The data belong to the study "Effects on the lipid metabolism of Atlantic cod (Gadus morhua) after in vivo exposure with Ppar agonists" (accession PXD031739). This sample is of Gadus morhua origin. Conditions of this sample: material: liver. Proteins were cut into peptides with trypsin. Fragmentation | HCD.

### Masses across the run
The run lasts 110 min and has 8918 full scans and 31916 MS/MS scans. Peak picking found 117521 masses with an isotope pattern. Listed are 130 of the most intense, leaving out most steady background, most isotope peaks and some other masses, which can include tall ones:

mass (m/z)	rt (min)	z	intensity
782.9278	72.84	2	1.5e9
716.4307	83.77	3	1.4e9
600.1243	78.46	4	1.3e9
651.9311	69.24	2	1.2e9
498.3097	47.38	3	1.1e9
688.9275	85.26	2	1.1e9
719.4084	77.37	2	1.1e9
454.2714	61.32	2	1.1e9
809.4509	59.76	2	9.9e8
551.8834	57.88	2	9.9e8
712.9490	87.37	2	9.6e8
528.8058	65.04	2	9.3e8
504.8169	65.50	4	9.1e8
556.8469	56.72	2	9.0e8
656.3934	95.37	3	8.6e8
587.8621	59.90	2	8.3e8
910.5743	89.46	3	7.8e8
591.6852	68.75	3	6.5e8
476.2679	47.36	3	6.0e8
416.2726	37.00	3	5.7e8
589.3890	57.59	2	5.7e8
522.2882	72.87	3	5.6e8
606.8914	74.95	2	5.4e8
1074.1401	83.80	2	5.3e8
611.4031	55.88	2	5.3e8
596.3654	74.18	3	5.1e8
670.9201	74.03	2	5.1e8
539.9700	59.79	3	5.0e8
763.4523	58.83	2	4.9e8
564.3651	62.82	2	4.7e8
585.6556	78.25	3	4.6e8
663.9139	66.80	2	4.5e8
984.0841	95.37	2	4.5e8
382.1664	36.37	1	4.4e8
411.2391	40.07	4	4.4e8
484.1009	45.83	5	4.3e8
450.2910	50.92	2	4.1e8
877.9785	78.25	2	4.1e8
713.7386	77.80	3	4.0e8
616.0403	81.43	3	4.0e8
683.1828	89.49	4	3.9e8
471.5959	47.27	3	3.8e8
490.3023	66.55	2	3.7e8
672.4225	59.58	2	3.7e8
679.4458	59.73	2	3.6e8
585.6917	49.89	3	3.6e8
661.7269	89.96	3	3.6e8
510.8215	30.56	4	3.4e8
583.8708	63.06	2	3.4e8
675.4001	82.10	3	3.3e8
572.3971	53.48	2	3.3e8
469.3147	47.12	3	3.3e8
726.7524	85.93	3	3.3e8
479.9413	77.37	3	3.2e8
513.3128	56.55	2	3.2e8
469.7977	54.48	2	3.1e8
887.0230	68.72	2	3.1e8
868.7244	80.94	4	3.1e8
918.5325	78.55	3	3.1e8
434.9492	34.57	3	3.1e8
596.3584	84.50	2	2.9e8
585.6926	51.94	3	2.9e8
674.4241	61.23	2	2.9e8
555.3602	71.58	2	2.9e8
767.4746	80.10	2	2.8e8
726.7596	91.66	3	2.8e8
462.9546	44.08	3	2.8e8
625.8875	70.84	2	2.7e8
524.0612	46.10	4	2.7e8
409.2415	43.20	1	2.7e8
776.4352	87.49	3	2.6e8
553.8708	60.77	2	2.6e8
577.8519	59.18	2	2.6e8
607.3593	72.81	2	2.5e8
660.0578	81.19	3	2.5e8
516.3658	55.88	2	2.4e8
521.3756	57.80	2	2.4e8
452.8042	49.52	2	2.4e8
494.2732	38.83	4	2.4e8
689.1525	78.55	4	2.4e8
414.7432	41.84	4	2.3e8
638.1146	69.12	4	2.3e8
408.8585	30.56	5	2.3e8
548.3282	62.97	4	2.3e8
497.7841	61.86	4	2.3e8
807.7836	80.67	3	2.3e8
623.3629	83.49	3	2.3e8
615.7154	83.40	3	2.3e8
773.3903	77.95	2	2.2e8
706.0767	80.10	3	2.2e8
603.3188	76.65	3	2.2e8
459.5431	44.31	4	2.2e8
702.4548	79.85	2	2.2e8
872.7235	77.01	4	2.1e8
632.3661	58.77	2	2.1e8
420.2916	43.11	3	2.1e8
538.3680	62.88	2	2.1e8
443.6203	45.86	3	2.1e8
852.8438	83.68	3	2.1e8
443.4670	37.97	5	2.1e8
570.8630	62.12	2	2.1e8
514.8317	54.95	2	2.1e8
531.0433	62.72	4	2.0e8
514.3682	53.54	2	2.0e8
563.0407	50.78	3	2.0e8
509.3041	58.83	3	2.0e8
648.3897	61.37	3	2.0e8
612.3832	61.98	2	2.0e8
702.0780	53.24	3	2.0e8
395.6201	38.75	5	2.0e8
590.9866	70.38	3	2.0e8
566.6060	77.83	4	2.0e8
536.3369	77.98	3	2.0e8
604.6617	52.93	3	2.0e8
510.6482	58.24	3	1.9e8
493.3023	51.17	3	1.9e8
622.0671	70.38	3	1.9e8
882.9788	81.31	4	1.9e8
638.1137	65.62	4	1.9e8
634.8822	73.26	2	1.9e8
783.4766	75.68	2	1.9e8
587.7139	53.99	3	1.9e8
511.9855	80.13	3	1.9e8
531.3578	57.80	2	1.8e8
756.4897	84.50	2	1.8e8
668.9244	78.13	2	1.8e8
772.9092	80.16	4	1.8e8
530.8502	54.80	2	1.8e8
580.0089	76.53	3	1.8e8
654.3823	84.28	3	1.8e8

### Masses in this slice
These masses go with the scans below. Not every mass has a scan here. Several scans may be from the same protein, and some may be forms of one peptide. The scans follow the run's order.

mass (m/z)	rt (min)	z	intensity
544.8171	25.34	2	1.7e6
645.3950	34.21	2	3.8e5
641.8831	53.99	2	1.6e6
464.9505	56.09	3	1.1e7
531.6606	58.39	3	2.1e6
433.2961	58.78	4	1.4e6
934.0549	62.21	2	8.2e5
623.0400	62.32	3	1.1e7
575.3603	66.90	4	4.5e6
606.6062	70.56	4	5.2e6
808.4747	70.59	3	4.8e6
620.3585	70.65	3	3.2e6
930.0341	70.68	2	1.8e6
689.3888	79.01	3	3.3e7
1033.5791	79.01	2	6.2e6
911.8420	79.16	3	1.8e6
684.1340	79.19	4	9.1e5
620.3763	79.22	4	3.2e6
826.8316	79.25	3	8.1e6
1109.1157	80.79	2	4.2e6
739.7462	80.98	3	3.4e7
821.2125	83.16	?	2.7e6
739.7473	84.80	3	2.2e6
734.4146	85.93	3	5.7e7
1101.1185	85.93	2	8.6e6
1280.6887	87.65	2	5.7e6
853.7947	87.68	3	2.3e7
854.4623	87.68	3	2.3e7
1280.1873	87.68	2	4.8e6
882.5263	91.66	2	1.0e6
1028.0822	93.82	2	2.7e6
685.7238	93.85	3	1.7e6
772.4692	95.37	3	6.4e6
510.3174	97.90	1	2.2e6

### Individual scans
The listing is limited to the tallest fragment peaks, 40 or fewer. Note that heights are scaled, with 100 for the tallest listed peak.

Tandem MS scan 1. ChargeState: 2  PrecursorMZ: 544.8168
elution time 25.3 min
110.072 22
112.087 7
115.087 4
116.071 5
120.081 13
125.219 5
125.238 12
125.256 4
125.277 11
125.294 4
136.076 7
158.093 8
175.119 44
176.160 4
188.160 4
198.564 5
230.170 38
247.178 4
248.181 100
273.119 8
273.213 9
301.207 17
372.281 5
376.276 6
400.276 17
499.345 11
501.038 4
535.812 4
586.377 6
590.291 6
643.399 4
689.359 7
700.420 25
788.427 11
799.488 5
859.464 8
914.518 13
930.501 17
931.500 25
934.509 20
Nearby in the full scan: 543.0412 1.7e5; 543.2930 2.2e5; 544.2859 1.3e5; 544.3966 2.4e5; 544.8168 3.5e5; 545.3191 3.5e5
Proposed peptide: (tmt)-AVVSGGVDR
Probability: 0.99
Identified fragments: 175.119: y1 | 230.170: cleaved tag | 700.420: b6 | 301.207: b1 | 400.276: b2 | 914.518: b8 | 499.345: b3 | 788.427: y8 | 273.213: a1 | 273.119: y2-17 | 158.093: y1-17 | 112.087: imm R-17 | 689.359: y7 | 590.291: y6 | 586.377: b4 | 799.488: b7 | 372.281: a2 | 643.399: b5 | 535.812: p-18(2+)

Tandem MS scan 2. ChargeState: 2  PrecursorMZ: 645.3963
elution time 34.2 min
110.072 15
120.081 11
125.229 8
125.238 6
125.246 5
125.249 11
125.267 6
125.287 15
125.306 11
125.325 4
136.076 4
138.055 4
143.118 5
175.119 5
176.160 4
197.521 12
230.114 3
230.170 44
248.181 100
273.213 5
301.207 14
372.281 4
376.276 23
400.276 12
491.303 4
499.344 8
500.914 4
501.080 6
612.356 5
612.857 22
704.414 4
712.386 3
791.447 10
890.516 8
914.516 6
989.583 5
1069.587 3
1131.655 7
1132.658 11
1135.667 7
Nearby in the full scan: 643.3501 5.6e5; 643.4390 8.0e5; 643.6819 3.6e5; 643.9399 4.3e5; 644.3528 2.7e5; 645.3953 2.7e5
Proposed peptide: (tmt)-AVVSGGVDK(tmt)
Probability: 0.99
Identified fragments: 230.170: cleaved tag | 376.276: y1 | 301.207: b1 | 400.276: b2 | 791.447: y6 | 499.344: b3 | 890.516: y7 | 914.516: b8 | 989.583: y8 | 273.213: a1 | 491.303: y2 | 372.281: a2 | 704.414: y5

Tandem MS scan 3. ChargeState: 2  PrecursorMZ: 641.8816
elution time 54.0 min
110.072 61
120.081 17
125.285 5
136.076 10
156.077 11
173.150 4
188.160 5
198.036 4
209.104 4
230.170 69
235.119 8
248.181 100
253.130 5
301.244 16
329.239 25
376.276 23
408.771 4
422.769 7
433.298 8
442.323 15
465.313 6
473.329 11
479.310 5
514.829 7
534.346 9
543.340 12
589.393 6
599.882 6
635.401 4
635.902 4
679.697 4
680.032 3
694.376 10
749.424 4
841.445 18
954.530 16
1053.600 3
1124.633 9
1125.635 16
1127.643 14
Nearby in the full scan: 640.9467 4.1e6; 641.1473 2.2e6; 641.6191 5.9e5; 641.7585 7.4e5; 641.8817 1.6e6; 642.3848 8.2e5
Proposed peptide: (tmt)-VIFC(cam)TGK(tmt)
Probability: 0.99
Identified fragments: 230.170: cleaved tag | 329.239: b1 | 376.276: y1 | 841.445: y5 | 120.081: imm F | 301.244: a1 | 954.530: y6 | 442.323: b2 | 694.376: y4 | 534.346: y3 | 433.298: y2 | 589.393: b3 | 749.424: b4

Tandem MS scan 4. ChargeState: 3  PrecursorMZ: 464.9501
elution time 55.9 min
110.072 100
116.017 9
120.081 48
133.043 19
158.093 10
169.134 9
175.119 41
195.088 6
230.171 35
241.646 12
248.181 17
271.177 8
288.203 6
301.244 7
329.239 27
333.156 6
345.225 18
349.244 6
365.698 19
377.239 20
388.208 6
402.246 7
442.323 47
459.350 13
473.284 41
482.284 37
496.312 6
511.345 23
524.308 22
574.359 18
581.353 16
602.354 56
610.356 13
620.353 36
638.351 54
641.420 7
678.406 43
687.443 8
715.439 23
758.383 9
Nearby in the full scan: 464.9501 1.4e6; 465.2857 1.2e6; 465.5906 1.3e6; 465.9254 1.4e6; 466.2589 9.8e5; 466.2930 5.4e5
Proposed peptide: (tmt)-VLC(cam)LPVHGLR
Probability: 0.99
Identified fragments: 110.072: imm H | 602.354: b3 | 442.323: b2 | 678.406: y6 | 175.119: y1 | 482.284: y4 | 230.171: cleaved tag | 329.239: b1 | 715.439: b4 | 133.043: imm C(cam) | 574.359: a3 | 345.225: y3 | 581.353: y5 | 241.646: y4(2+) | 158.093: y1-17 | 271.177: y2-17 | 687.443: a4 | 301.244: a1 | 288.203: y2 | 195.088: HG internal
Probable co-eluting peptide: (tmt)-FFNHFANLR, charge 3, m/z 465.59; its peaks: 402.246: y3 | 473.284: y4 | 524.308: b2 | 620.353: y5 | 638.351: b3

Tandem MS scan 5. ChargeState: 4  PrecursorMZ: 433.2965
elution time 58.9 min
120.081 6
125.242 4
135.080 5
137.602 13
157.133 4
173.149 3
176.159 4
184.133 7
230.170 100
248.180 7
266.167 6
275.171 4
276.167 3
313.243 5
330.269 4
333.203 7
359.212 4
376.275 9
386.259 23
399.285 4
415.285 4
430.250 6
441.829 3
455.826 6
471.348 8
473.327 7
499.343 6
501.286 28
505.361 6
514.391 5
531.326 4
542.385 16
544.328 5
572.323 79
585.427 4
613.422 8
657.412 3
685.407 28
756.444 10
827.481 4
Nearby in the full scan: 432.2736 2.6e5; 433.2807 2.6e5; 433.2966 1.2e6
Proposed peptide: (tmt)-K(tmt)PLIVFTPK(tmt)
Probability: 0.50
Identified fragments: 230.170: cleaved tag | 376.275: y1 | 473.327: y2 | 120.081: imm F | 505.361: b5(2+) | 455.826: b4(2+) | 399.285: b3(2+)

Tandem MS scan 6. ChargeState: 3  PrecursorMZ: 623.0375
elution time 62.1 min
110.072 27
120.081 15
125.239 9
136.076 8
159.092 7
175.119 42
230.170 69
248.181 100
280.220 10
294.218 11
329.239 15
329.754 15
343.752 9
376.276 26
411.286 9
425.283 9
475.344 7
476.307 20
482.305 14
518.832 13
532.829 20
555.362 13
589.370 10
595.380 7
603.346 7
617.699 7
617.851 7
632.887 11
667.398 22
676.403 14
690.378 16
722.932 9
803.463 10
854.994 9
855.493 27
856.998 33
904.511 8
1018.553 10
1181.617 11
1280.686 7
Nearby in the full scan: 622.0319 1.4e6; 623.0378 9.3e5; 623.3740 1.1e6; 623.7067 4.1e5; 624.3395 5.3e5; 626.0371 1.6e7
Proposed peptide: (tmt)-K(tmt)VYNTLSSLVER
Probability: 0.99
Identified fragments: 230.170: cleaved tag | 175.119: y1 | 667.398: b8-18(2+) | 532.829: b5(2+) | 690.378: y6 | 482.305: b4(2+) | 676.403: b8(2+) | 632.887: b7(2+) | 1181.617: y10 | 294.218: b1(2+) | 1018.553: y9 | 803.463: y7 | 589.370: b6(2+) | 425.283: b3(2+) | 343.752: b2(2+) | 904.511: y8 | 136.076: imm Y | 1280.686: y11 | 603.346: y5

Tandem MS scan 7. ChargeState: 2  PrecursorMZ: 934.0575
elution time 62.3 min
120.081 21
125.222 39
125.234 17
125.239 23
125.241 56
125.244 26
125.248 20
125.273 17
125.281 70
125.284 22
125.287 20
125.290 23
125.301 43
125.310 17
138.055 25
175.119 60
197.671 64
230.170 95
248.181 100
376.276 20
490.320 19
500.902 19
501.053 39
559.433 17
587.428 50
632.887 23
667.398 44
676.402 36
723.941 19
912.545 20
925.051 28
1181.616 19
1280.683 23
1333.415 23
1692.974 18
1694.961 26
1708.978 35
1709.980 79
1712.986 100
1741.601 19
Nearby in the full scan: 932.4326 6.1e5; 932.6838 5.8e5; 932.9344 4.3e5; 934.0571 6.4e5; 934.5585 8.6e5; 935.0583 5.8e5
Same neutral mass as scan 6, at another charge and at about the same time. Shared peaks include that scan's b7(2+), b8(2+), y1, y10 and y11.
Proposed peptide: (tmt)-K(tmt)VYNTLSSLVER
Probability: 0.90
Identified fragments: 230.170: cleaved tag | 175.119: y1 | 587.428: b1 | 667.398: b8-18(2+) | 676.402: b8(2+) | 925.051: p-18(2+) | 632.887: b7(2+) | 1280.683: y11 | 1181.616: y10 | 723.941: b9-18(2+) | 559.433: a1

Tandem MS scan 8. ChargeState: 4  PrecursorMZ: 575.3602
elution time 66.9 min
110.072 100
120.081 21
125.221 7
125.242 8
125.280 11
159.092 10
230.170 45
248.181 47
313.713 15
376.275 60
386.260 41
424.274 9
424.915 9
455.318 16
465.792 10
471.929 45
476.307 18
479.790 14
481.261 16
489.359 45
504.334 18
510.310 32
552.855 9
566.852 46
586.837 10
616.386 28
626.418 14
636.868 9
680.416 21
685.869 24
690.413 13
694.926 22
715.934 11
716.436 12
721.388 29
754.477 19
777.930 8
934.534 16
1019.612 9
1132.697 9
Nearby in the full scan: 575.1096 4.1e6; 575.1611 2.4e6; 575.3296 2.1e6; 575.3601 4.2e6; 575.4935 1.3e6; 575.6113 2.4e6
Proposed peptide: unassigned

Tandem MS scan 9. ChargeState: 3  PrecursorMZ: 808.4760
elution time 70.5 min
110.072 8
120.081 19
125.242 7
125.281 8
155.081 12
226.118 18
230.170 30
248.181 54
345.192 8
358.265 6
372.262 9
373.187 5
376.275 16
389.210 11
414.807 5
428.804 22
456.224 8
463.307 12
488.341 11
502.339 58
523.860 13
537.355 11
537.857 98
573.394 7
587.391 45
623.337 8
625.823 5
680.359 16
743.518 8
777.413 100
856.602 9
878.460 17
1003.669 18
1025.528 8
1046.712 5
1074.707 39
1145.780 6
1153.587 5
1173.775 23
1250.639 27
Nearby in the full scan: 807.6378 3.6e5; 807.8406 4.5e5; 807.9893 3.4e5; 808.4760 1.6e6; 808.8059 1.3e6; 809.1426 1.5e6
Proposed peptide: (tmt)-K(tmt)GVLFAVPGAFTPGC(cam)SK(tmt)
Probability: 0.99
Identified fragments: 777.413: y5 | 537.857: b6(2+) | 502.339: b5(2+) | 587.391: b7(2+) | 1074.707: b6 | 230.170: cleaved tag | 1250.639: y10 | 1173.775: b7 | 428.804: b4(2+) | 120.081: imm F | 226.118: PGA internal | 1003.669: b5 | 878.460: y6 | 376.275: y1 | 680.359: y4 | 463.307: y2 | 155.081: PG internal | 389.210: y5(2+) | 372.262: b3(2+) | 856.602: b4 | 1025.528: y7 | 623.337: y3 | 743.518: b3 | 358.265: y1-18 | 1145.780: a7 | 1153.587: y9 | 373.187: PGAF internal | 625.823: y10(2+) | 1046.712: a6

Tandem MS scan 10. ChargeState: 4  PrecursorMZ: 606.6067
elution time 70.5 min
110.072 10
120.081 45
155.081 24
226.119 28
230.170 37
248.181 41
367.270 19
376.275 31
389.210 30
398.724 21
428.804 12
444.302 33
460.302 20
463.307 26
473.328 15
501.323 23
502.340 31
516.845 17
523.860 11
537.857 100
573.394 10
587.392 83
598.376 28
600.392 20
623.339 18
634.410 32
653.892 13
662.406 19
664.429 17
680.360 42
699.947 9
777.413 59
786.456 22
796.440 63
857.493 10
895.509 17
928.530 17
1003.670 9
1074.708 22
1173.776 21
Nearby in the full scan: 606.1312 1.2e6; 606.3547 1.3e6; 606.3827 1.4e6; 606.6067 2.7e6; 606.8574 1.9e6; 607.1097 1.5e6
The same neutral mass as scan 9, in a different charge state and at about the same time. The peaks in common include that scan's b7, b7(2+), y1, y2, y3, y4, y5 and y5(2+).
Proposed peptide: (tmt)-K(tmt)GVLFAVPGAFTPGC(cam)SK(tmt)
Probability: 0.99
Identified fragments: 537.857: b6(2+) | 587.392: b7(2+) | 777.413: y5 | 120.081: imm F | 680.360: y4 | 230.170: cleaved tag | 502.340: b5(2+) | 376.275: y1 | 389.210: y5(2+) | 226.119: PGA internal | 463.307: y2 | 155.081: PG internal | 1074.708: b6 | 1173.776: b7 | 623.339: y3 | 664.429: b9(2+) | 428.804: b4(2+) | 1003.670: b5 | 699.947: b10(2+)

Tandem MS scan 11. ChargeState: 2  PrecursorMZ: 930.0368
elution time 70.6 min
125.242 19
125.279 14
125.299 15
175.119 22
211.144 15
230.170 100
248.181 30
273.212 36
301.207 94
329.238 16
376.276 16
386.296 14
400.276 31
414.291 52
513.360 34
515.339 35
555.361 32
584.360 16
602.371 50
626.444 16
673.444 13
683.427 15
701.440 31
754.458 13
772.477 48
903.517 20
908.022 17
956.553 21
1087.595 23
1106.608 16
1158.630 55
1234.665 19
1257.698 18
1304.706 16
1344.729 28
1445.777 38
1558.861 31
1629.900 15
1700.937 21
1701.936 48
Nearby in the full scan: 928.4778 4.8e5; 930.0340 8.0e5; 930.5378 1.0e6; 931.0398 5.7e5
Proposed peptide: (tmt)-ALTSVAMTTAQPLIGR
Probability: 0.99
Identified fragments: 230.170: cleaved tag | 301.207: b1 | 1158.630: y11 | 414.291: b2 | 602.371: b4 | 772.477: b6 | 1445.777: y14 | 273.212: a1 | 515.339: b3 | 555.361: y5 | 701.440: b5 | 1558.861: y15 | 1344.729: y13 | 1087.595: y10 | 175.119: y1 | 956.553: y9 | 903.517: b7 | 1257.698: y12 | 584.360: b4-18 | 1304.706: b11 | 211.144: PL internal | 386.296: a2 | 673.444: a5 | 754.458: y7

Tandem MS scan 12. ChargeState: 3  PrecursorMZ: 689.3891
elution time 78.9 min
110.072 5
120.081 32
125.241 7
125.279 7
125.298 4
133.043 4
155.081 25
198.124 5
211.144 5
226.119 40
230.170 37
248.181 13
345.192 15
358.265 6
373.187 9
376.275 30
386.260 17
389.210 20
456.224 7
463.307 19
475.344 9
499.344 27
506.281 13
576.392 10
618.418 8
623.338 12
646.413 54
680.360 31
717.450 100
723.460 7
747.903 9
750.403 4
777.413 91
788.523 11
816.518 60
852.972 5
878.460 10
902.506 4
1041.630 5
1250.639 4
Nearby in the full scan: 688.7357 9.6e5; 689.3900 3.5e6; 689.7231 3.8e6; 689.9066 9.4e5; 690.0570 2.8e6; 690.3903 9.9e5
Against scan 10, this peptide measures about 357.25 Da lighter. Recurring here: that scan's y1, y2, y3, y4, y5 and y5(2+). Moved by the same mass: scan 10's b5 to 646.413 (b4 here), b6 to 717.450 (b5 here), b7 to 816.518 (b6 here).
Proposed peptide: (tmt)-GVLFAVPGAFTPGC(cam)SK(tmt)
Probability: 0.99
Identified fragments: 717.450: b5 | 777.413: y5 | 816.518: b6 | 646.413: b4 | 226.119: PGA internal | 230.170: cleaved tag | 120.081: imm F | 680.360: y4 | 376.275: y1 | 499.344: b3 | 155.081: PG internal | 389.210: y5(2+) | 463.307: y2 | 386.260: b2 | 623.338: y3 | 788.523: a6 | 878.460: y6 | 373.187: PGAF internal | 618.418: a4 | 358.265: a2 | 1041.630: b9 | 1250.639: y10 | 133.043: imm C(cam)

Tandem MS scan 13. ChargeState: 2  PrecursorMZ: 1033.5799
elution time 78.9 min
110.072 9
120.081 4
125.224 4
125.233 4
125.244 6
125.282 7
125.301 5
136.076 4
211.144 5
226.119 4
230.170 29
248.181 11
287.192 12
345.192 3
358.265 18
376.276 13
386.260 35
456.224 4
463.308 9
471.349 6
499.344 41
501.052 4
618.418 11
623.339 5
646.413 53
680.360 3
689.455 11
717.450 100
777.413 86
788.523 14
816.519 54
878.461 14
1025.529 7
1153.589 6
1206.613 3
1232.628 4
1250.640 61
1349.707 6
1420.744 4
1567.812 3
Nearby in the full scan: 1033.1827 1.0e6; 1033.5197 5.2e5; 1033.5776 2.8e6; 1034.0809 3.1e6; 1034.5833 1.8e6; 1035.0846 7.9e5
The same neutral mass as scan 12, in a different charge state and at about the same time. Shared peaks include that scan's b6, y1, y2, y3, y4, y5, y6 and y10.
Proposed peptide: (tmt)-GVLFAVPGAFTPGC(cam)SK(tmt)
Probability: 0.99
Identified fragments: 717.450: b5 | 777.413: y5 | 1250.640: y10 | 816.519: b6 | 646.413: b4 | 499.344: b3 | 386.260: b2 | 230.170: cleaved tag | 358.265: a2 | 788.523: a6 | 878.461: y6 | 376.276: y1 | 287.192: b1 | 689.455: a5 | 618.418: a4 | 463.308: y2 | 1025.529: y7 | 471.349: a3 | 1153.589: y9 | 1349.707: y11 | 623.339: y3 | 120.081: imm F | 1232.628: y10-18 | 1420.744: y12 | 226.119: PGA internal | 680.360: y4 | 1567.812: y13

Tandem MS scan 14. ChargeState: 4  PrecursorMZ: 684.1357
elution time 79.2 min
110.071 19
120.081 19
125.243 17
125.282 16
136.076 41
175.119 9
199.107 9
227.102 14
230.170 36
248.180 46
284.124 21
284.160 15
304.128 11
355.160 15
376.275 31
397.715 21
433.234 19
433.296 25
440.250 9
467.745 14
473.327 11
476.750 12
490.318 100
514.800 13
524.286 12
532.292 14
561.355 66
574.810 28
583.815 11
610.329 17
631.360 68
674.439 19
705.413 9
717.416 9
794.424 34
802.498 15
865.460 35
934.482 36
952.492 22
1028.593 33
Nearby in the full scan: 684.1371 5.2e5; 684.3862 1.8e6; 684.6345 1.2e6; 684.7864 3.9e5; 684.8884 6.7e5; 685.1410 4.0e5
Proposed peptide: (tmt)-SASGVYASLTAAGVGALPEGALAGGK(tmt)
Probability: 0.90
Identified fragments: 490.318: y3 | 631.360: b5 | 561.355: y4 | 136.076: imm Y | 230.170: cleaved tag | 934.482: b8-18 | 865.460: b7 | 794.424: b6 | 1028.593: y9 | 376.275: y1 | 433.296: y2 | 952.492: b8 | 284.124: PEG internal | 674.439: y5 | 802.498: y7 | 355.160: PEGA internal | 227.102: PE internal | 532.292: b4 | 514.800: y9(2+) | 199.107: PE-28 internal

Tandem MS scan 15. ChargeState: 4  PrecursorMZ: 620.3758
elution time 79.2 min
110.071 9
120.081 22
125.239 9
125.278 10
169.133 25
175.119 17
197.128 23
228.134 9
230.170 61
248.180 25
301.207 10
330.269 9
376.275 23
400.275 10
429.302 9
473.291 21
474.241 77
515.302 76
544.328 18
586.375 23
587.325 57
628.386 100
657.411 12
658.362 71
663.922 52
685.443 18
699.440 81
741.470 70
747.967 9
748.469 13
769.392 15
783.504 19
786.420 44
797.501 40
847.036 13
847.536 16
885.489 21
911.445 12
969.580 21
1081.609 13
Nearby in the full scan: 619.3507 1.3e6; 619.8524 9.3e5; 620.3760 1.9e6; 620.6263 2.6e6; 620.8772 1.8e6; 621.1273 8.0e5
Proposed peptide: (tmt)-AVDLLLDK(tmt)APVVQALGNQR
Probability: 0.99
Identified fragments: 628.386: b4 | 699.440: b9(2+) | 474.241: y4 | 515.302: b3 | 658.362: y6 | 741.470: b5 | 230.170: cleaved tag | 587.325: y5 | 663.922: b8(2+) | 786.420: y7 | 797.501: b11(2+) | 169.133: PV-28 internal | 586.375: LDK(tmt) internal | 197.128: PV internal | 885.489: y8 | 969.580: b7 | 473.291: DK(tmt) internal | 544.328: DK(tmt)A internal | 175.119: y1 | 847.536: b12(2+)+i | 769.392: y7-17 | 1081.609: y10 | 748.469: b10(2+)+i | 847.036: b12(2+) | 657.411: LDK(tmt)A internal | 301.207: b1 | 400.275: b2 | 747.967: b10(2+) | 228.134: VQ internal | 429.302: K(tmt)A internal

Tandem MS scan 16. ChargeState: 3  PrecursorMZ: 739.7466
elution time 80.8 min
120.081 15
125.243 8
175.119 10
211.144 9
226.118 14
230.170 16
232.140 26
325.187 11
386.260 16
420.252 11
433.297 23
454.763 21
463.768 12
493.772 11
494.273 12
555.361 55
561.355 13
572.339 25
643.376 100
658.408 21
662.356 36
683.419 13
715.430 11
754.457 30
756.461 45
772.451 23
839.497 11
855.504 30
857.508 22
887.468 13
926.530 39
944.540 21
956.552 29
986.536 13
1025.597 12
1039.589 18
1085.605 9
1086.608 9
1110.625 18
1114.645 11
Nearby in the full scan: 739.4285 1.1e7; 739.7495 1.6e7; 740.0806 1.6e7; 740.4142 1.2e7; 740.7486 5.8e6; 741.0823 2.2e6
Relative to scan 11, the neutral mass is about 358.16 Da heavier. The peaks in common include scan 11's y1, y5, y7 and y9.
Proposed peptide: (tmt)-GVWALTSVAM(ox)TTAQPLIGR
Probability: 0.99
Identified fragments: 643.376: b4 | 555.361: y5 | 756.461: b5 | 926.530: b7-18 | 754.457: y7 | 855.504: y8 | 956.552: y9 | 232.140: y2 | 572.339: b3 | 857.508: b6 | 944.540: b7 | 1110.625: y11-64 | 1039.589: y10-64 | 230.170: cleaved tag | 386.260: b2 | 226.118: QP internal | 683.419: y6 | 1025.597: b8-18 | 1114.645: b9 | 839.497: b6-18 | 175.119: y1 | 211.144: PL internal

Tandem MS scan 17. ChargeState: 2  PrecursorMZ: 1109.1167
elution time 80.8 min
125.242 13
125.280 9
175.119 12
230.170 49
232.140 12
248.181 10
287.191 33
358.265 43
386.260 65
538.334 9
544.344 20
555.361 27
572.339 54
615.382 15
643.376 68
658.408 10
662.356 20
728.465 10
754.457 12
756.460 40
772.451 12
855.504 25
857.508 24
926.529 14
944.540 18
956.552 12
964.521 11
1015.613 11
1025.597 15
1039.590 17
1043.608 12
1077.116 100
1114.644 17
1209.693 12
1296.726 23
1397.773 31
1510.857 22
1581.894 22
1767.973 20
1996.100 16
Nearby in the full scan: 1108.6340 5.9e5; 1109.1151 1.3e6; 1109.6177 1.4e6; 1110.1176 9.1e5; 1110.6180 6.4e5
Same neutral mass as scan 16, in a different charge state and at about the same time. The peaks in common include that scan's b7, b9, y1, y2, y5, y7, y8 and y9.
Proposed peptide: (tmt)-GVWALTSVAM(ox)TTAQPLIGR
Probability: 0.99
Identified fragments: 1077.116: p-64(2+) | 643.376: b4 | 386.260: b2 | 572.339: b3 | 230.170: cleaved tag | 358.265: a2 | 756.460: b5 | 287.191: b1 | 1397.773: y14-64 | 555.361: y5 | 855.504: y8 | 857.508: b6 | 1296.726: y13-64 | 1581.894: y16-64 | 1510.857: y15-64 | 544.344: a3 | 1767.973: y17-64 | 944.540: b7 | 1114.644: b9 | 1039.590: y10-64 | 1025.597: b8-18 | 615.382: a4 | 926.529: b7-18 | 232.140: y2 | 175.119: y1 | 956.552: y9 | 1043.608: b8 | 754.457: y7 | 1209.693: y12-64 | 1015.613: a8 | 728.465: a5 | 538.334: y5-17

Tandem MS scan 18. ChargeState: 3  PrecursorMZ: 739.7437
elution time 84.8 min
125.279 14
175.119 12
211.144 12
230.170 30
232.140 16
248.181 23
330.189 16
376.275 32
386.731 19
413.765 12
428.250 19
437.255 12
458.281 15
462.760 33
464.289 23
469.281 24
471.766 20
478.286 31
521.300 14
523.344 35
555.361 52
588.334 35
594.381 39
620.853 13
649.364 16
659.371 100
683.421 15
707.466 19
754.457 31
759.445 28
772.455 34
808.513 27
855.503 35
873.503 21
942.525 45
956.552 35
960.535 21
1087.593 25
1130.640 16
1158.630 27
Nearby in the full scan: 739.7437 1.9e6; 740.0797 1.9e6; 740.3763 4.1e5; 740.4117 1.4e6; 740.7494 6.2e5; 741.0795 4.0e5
The same precursor as scan 16, but 4 min later. A modification may sit on another residue here, which would move the fragments between the two sites. Recurring here: scan 16's y1, y2, y5, y6, y7, y8 and y9.
Proposed peptide: (tmt)-GVW(ox)ALTSVAMTTAQPLIGR
Probability: 0.70
Identified fragments: 659.371: b4 | 555.361: y5 | 942.525: b7-18 | 956.552: y9 | 855.503: y8 | 588.334: b3 | 772.455: b5 | 754.457: y7 | 230.170: cleaved tag | 1158.630: y11 | 1087.593: y10 | 873.503: b6 | 960.535: b7 | 232.140: y2 | 1130.640: b9 | 683.421: y6 | 175.119: y1 | 211.144: PL internal

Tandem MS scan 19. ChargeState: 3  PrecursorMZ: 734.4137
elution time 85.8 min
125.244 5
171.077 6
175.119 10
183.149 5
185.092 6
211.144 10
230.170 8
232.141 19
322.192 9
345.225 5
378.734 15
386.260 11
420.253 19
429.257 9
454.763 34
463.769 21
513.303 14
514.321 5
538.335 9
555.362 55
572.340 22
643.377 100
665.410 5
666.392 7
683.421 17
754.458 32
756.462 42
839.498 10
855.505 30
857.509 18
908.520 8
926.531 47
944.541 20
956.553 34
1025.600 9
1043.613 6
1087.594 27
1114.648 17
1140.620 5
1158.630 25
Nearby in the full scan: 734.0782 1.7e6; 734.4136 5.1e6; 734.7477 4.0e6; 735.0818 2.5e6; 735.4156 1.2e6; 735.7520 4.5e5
Relative to scan 16, this peptide measures about 16.00 Da lighter. The peaks in common include that scan's b9, y1, y2, y5, y6, y7, y8 and y9.
Proposed peptide: (tmt)-GVWALTSVAMTTAQPLIGR
Probability: 0.99
Identified fragments: 643.377: b4 | 555.362: y5 | 926.531: b7-18 | 756.462: b5 | 956.553: y9 | 754.458: y7 | 855.505: y8 | 1087.594: y10 | 1158.630: y11 | 572.340: b3 | 944.541: b7 | 232.141: y2 | 857.509: b6 | 683.421: y6 | 1114.648: b9 | 386.260: b2 | 211.144: PL internal | 839.498: b6-18 | 175.119: y1 | 1025.600: b8-18 | 538.335: y5-17 | 230.170: cleaved tag | 666.392: y6-17 | 1043.613: b8 | 1140.620: y11-18 | 183.149: PL-28 internal | 345.225: y3

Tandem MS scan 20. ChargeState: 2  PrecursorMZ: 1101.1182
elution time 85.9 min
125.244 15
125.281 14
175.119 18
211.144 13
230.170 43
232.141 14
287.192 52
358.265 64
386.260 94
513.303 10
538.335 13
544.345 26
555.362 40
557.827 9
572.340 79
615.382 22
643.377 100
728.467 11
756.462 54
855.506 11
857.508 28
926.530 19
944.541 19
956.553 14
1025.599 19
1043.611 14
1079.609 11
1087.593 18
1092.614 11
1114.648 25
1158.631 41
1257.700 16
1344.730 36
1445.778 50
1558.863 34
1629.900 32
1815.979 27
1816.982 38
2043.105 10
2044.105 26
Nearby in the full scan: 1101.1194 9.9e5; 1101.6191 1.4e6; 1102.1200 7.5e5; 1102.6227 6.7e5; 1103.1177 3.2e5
The same neutral mass as scan 19, in a different charge state and at about the same time. The peaks in common include scan 19's b9, y1, y2, y5, y8, y9, y10 and y11.
Proposed peptide: (tmt)-GVWALTSVAMTTAQPLIGR
Probability: 0.99
Identified fragments: 643.377: b4 | 386.260: b2 | 572.340: b3 | 358.265: a2 | 756.462: b5 | 287.192: b1 | 1445.778: y14 | 230.170: cleaved tag | 1158.631: y11 | 555.362: y5 | 1816.982: y17+i | 1344.730: y13 | 1558.863: y15 | 1629.900: y16 | 857.508: b6 | 1815.979: y17 | 544.345: a3 | 1114.648: b9 | 615.382: a4 | 944.541: b7 | 1025.599: b8-18 | 926.530: b7-18 | 175.119: y1 | 1087.593: y10 | 1257.700: y12 | 956.553: y9 | 232.141: y2 | 1043.611: b8 | 538.335: y5-17 | 211.144: PL internal | 728.467: a5 | 1092.614: p-17(2+) | 855.506: y8

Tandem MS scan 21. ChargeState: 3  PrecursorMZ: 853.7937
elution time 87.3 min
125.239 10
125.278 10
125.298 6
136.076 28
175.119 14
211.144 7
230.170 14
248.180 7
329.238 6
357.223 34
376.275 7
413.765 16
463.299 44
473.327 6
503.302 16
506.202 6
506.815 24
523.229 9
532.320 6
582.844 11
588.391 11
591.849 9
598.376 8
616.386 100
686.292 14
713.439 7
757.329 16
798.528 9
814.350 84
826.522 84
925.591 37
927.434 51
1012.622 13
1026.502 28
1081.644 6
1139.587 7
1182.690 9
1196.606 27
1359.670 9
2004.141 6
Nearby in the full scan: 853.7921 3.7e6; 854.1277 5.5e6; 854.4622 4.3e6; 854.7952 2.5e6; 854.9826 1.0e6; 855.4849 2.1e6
Proposed peptide: (tmt)-VSSLPLVSSTYGLVLGAYC(cam)STR
Probability: 0.99
Identified fragments: 616.386: b4 | 826.522: b6 | 814.350: y7 | 927.434: y8 | 925.591: b7 | 136.076: imm Y | 1026.502: y9 | 1196.606: y11 | 503.302: b3 | 757.329: y6 | 686.292: y5 | 230.170: cleaved tag | 175.119: y1 | 1012.622: b8 | 588.391: a4 | 1182.690: b10-18 | 523.229: y4 | 1359.670: y12 | 798.528: a6 | 598.376: b4-18 | 211.144: LP internal | 713.439: b5 | 1139.587: y10 | 1081.644: b9-18 | 506.202: y4-17 | 329.238: b1

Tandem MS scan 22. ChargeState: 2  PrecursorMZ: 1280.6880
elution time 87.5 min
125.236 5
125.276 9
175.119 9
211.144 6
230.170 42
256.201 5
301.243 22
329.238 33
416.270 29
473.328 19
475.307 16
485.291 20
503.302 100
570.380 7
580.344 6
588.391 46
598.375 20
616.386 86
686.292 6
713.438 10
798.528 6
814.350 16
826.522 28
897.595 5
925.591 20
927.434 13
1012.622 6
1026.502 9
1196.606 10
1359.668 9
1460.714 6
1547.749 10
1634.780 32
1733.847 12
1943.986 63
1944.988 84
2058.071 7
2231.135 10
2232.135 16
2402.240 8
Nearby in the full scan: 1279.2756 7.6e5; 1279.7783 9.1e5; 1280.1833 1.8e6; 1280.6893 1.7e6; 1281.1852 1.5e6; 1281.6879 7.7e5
Proposed peptide: (tmt)-VSSLPLVSSTYGLVLGAYC(cam)STR as its M+1 isotope
Probability: 0.99
Identified fragments: 503.302: b3 | 616.386: b4 | 1944.988: y18+i | 1943.986: y18 | 588.391: a4 | 230.170: cleaved tag | 329.238: b1 | 1634.780: y15 | 416.270: b2 | 826.522: b6 | 301.243: a1 | 485.291: b3-18 | 925.591: b7 | 598.375: b4-18 | 2232.135: y21+i | 814.350: y7 | 475.307: a3 | 927.434: y8 | 1733.847: y16 | 1196.606: y11 | 1547.749: y14 | 713.438: b5 | 2231.135: y21 | 1359.668: y12 | 175.119: y1 | 1026.502: y9 | 211.144: LP internal | 798.528: a6 | 1012.622: b8 | 1460.714: y13 | 686.292: y5 | 897.595: a7

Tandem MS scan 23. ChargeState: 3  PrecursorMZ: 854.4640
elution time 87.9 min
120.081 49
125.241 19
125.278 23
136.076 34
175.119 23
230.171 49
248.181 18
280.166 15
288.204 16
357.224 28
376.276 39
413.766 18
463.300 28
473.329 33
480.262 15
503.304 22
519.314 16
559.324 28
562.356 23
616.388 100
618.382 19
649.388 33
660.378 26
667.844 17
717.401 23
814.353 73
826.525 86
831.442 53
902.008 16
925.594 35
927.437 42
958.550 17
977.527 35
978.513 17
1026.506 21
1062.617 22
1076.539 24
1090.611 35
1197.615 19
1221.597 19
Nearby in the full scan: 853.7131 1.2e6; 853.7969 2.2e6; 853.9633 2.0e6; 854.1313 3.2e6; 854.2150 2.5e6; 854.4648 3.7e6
Proposed peptide: (tmt)-VSSLPLVSSTYGLVLGAYC(cam)STR as its M+2 isotope
Probability: 0.90
Identified fragments: 616.388: b4 | 826.525: b6 | 814.353: y7 | 230.171: cleaved tag | 927.437: y8 | 925.594: b7 | 136.076: imm Y | 175.119: y1 | 503.304: b3 | 1026.506: y9

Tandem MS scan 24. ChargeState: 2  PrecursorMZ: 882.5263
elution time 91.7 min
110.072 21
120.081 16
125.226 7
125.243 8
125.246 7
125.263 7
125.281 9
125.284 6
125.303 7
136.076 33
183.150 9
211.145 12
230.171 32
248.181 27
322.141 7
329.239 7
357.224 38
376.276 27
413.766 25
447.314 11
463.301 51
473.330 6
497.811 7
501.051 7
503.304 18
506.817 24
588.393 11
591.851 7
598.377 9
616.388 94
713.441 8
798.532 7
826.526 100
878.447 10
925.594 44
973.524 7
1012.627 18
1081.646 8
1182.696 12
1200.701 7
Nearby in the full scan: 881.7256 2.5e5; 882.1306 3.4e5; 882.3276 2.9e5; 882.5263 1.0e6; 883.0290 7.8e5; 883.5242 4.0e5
Compared with scan 21, this peptide measures about 795.32 Da lighter. Recurring here: scan 21's b1, b3, b4, b5, b6, b7 and b8.
Proposed peptide: (tmt)-VSSLPLVSSTYGLVL
Probability: 0.90
Identified fragments: 826.526: b6 | 616.388: b4 | 925.594: b7 | 136.076: imm Y | 230.171: cleaved tag | 503.304: b3 | 1012.627: b8 | 211.145: LP internal | 1182.696: b10-18 | 588.393: a4 | 183.150: LP-28 internal | 598.377: b4-18 | 713.441: b5 | 1081.646: b9-18 | 322.141: TYG internal | 1200.701: b10 | 329.239: b1 | 798.532: a6

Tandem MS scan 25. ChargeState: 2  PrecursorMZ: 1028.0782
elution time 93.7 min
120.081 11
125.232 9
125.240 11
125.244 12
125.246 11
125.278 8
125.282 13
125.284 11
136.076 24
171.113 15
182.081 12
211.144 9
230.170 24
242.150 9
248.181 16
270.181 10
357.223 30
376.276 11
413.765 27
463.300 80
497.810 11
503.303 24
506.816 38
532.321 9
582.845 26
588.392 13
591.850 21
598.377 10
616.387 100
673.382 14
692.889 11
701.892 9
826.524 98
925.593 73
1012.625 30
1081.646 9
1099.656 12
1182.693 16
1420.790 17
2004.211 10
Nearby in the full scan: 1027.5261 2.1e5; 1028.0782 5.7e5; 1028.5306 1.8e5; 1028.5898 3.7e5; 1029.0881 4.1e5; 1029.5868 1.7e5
Against scan 24, this peptide measures about 291.10 Da heavier. Shared peaks include scan 24's b3, b4, b6, b7 and b8.
Proposed peptide: (tmt)-VSSLPLVSSTYGLVLGAY
Probability: 0.90
Identified fragments: 616.387: b4 | 826.524: b6 | 925.593: b7 | 1012.625: b8 | 136.076: imm Y | 503.303: b3 | 230.170: cleaved tag | 1420.790: b12 | 1182.693: b10-18 | 171.113: GL internal | 588.392: a4 | 1099.656: b9 | 182.081: y1 | 270.181: GLV internal | 598.377: b4-18 | 1081.646: b9-18 | 242.150: LGA internal | 211.144: LP internal

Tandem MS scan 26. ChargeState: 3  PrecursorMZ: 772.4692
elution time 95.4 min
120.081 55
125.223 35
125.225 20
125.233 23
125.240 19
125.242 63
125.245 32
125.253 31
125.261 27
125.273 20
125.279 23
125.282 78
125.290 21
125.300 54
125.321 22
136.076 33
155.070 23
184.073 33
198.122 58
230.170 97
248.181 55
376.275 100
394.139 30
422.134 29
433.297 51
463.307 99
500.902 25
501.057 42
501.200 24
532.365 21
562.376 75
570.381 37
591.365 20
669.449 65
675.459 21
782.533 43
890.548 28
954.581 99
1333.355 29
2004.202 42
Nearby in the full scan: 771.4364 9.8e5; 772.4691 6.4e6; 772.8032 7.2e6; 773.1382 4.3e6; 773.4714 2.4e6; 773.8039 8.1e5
Proposed peptide: (tmt)-LINVLGDISASINTLVSK(tmt)
Probability: 0.99
Identified fragments: 376.275: y1 | 463.307: y2 | 954.581: b7 | 230.170: cleaved tag | 562.376: y3 | 669.449: b4 | 782.533: b5 | 570.381: b3 | 890.548: y6 | 675.459: y4

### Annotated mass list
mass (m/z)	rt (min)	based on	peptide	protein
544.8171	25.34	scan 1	(tmt)-AVVSGGVDR	plin2
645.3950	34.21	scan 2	(tmt)-AVVSGGVDK(tmt)	plin2
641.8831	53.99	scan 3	(tmt)-VIFC(cam)TGK(tmt)	OGDH
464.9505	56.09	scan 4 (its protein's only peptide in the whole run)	(tmt)-VLC(cam)LPVHGLR	Inositol-1-monophosphatase (A0A8C4Z4L0) (rests on one peptide)
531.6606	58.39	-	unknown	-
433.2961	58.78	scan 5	(tmt)-K(tmt)PLIVFTPK(tmt) (only a guess)	OGDH, if the peptide is right
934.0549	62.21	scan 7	(tmt)-K(tmt)VYNTLSSLVER	plin2
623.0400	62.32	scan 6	(tmt)-K(tmt)VYNTLSSLVER	plin2
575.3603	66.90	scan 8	unknown	-
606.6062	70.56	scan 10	(tmt)-K(tmt)GVLFAVPGAFTPGC(cam)SK(tmt)	prdx5
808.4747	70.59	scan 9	(tmt)-K(tmt)GVLFAVPGAFTPGC(cam)SK(tmt)	prdx5
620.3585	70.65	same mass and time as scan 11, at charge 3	(tmt)-ALTSVAMTTAQPLIGR	plin2
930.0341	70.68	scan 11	(tmt)-ALTSVAMTTAQPLIGR	plin2
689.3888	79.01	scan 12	(tmt)-GVLFAVPGAFTPGC(cam)SK(tmt)	prdx5
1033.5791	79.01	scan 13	(tmt)-GVLFAVPGAFTPGC(cam)SK(tmt)	prdx5
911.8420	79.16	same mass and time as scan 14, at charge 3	(tmt)-SASGVYASLTAAGVGALPEGALAGGK(tmt)	plin2
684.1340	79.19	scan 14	(tmt)-SASGVYASLTAAGVGALPEGALAGGK(tmt)	plin2
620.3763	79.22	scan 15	(tmt)-AVDLLLDK(tmt)APVVQALGNQR	prdx5
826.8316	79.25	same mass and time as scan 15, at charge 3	(tmt)-AVDLLLDK(tmt)APVVQALGNQR	prdx5
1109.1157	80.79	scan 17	(tmt)-GVWALTSVAM(ox)TTAQPLIGR	plin2
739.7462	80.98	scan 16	(tmt)-GVWALTSVAM(ox)TTAQPLIGR	plin2
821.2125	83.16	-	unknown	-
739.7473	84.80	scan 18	(tmt)-GVW(ox)ALTSVAMTTAQPLIGR (uncertain)	plin2, if the peptide is right
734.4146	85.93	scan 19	(tmt)-GVWALTSVAMTTAQPLIGR	plin2
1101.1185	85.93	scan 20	(tmt)-GVWALTSVAMTTAQPLIGR	plin2
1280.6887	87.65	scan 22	(tmt)-VSSLPLVSSTYGLVLGAYC(cam)STR as its M+1 isotope	plin2
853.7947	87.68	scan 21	(tmt)-VSSLPLVSSTYGLVLGAYC(cam)STR	plin2
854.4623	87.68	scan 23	(tmt)-VSSLPLVSSTYGLVLGAYC(cam)STR as its M+2 isotope	plin2
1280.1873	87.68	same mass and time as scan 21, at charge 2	(tmt)-VSSLPLVSSTYGLVLGAYC(cam)STR	plin2
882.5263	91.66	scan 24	(tmt)-VSSLPLVSSTYGLVL	plin2
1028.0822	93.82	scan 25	(tmt)-VSSLPLVSSTYGLVLGAY	plin2
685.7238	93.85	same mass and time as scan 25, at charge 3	(tmt)-VSSLPLVSSTYGLVLGAY	plin2
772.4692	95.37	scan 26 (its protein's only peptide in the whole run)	(tmt)-LINVLGDISASINTLVSK(tmt)	Myb/SANT-like DNA-binding domain-containing protein (A0A8C5C3U4) (rests on one peptide)
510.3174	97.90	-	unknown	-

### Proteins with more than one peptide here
- Scans 1, 2, 6, 7, 11, 14, 16, 17, 19, 20, 21, 22, 23, 24 and 25: 9 peptides of Perilipin (plin2, A0A8C4Z2P8). These scans cover residues 16-37, 53-71, 132-140, 143-151, 243-254 and 315-340 of its 447 residues. Scan 18 may belong here too.
- Scans 9, 10, 12, 13 and 15: 3 peptides of Peroxiredoxin-5 (prdx5, A0A8C4ZJD9). These scans cover residues 61-77 and 135-153 of its 190 residues.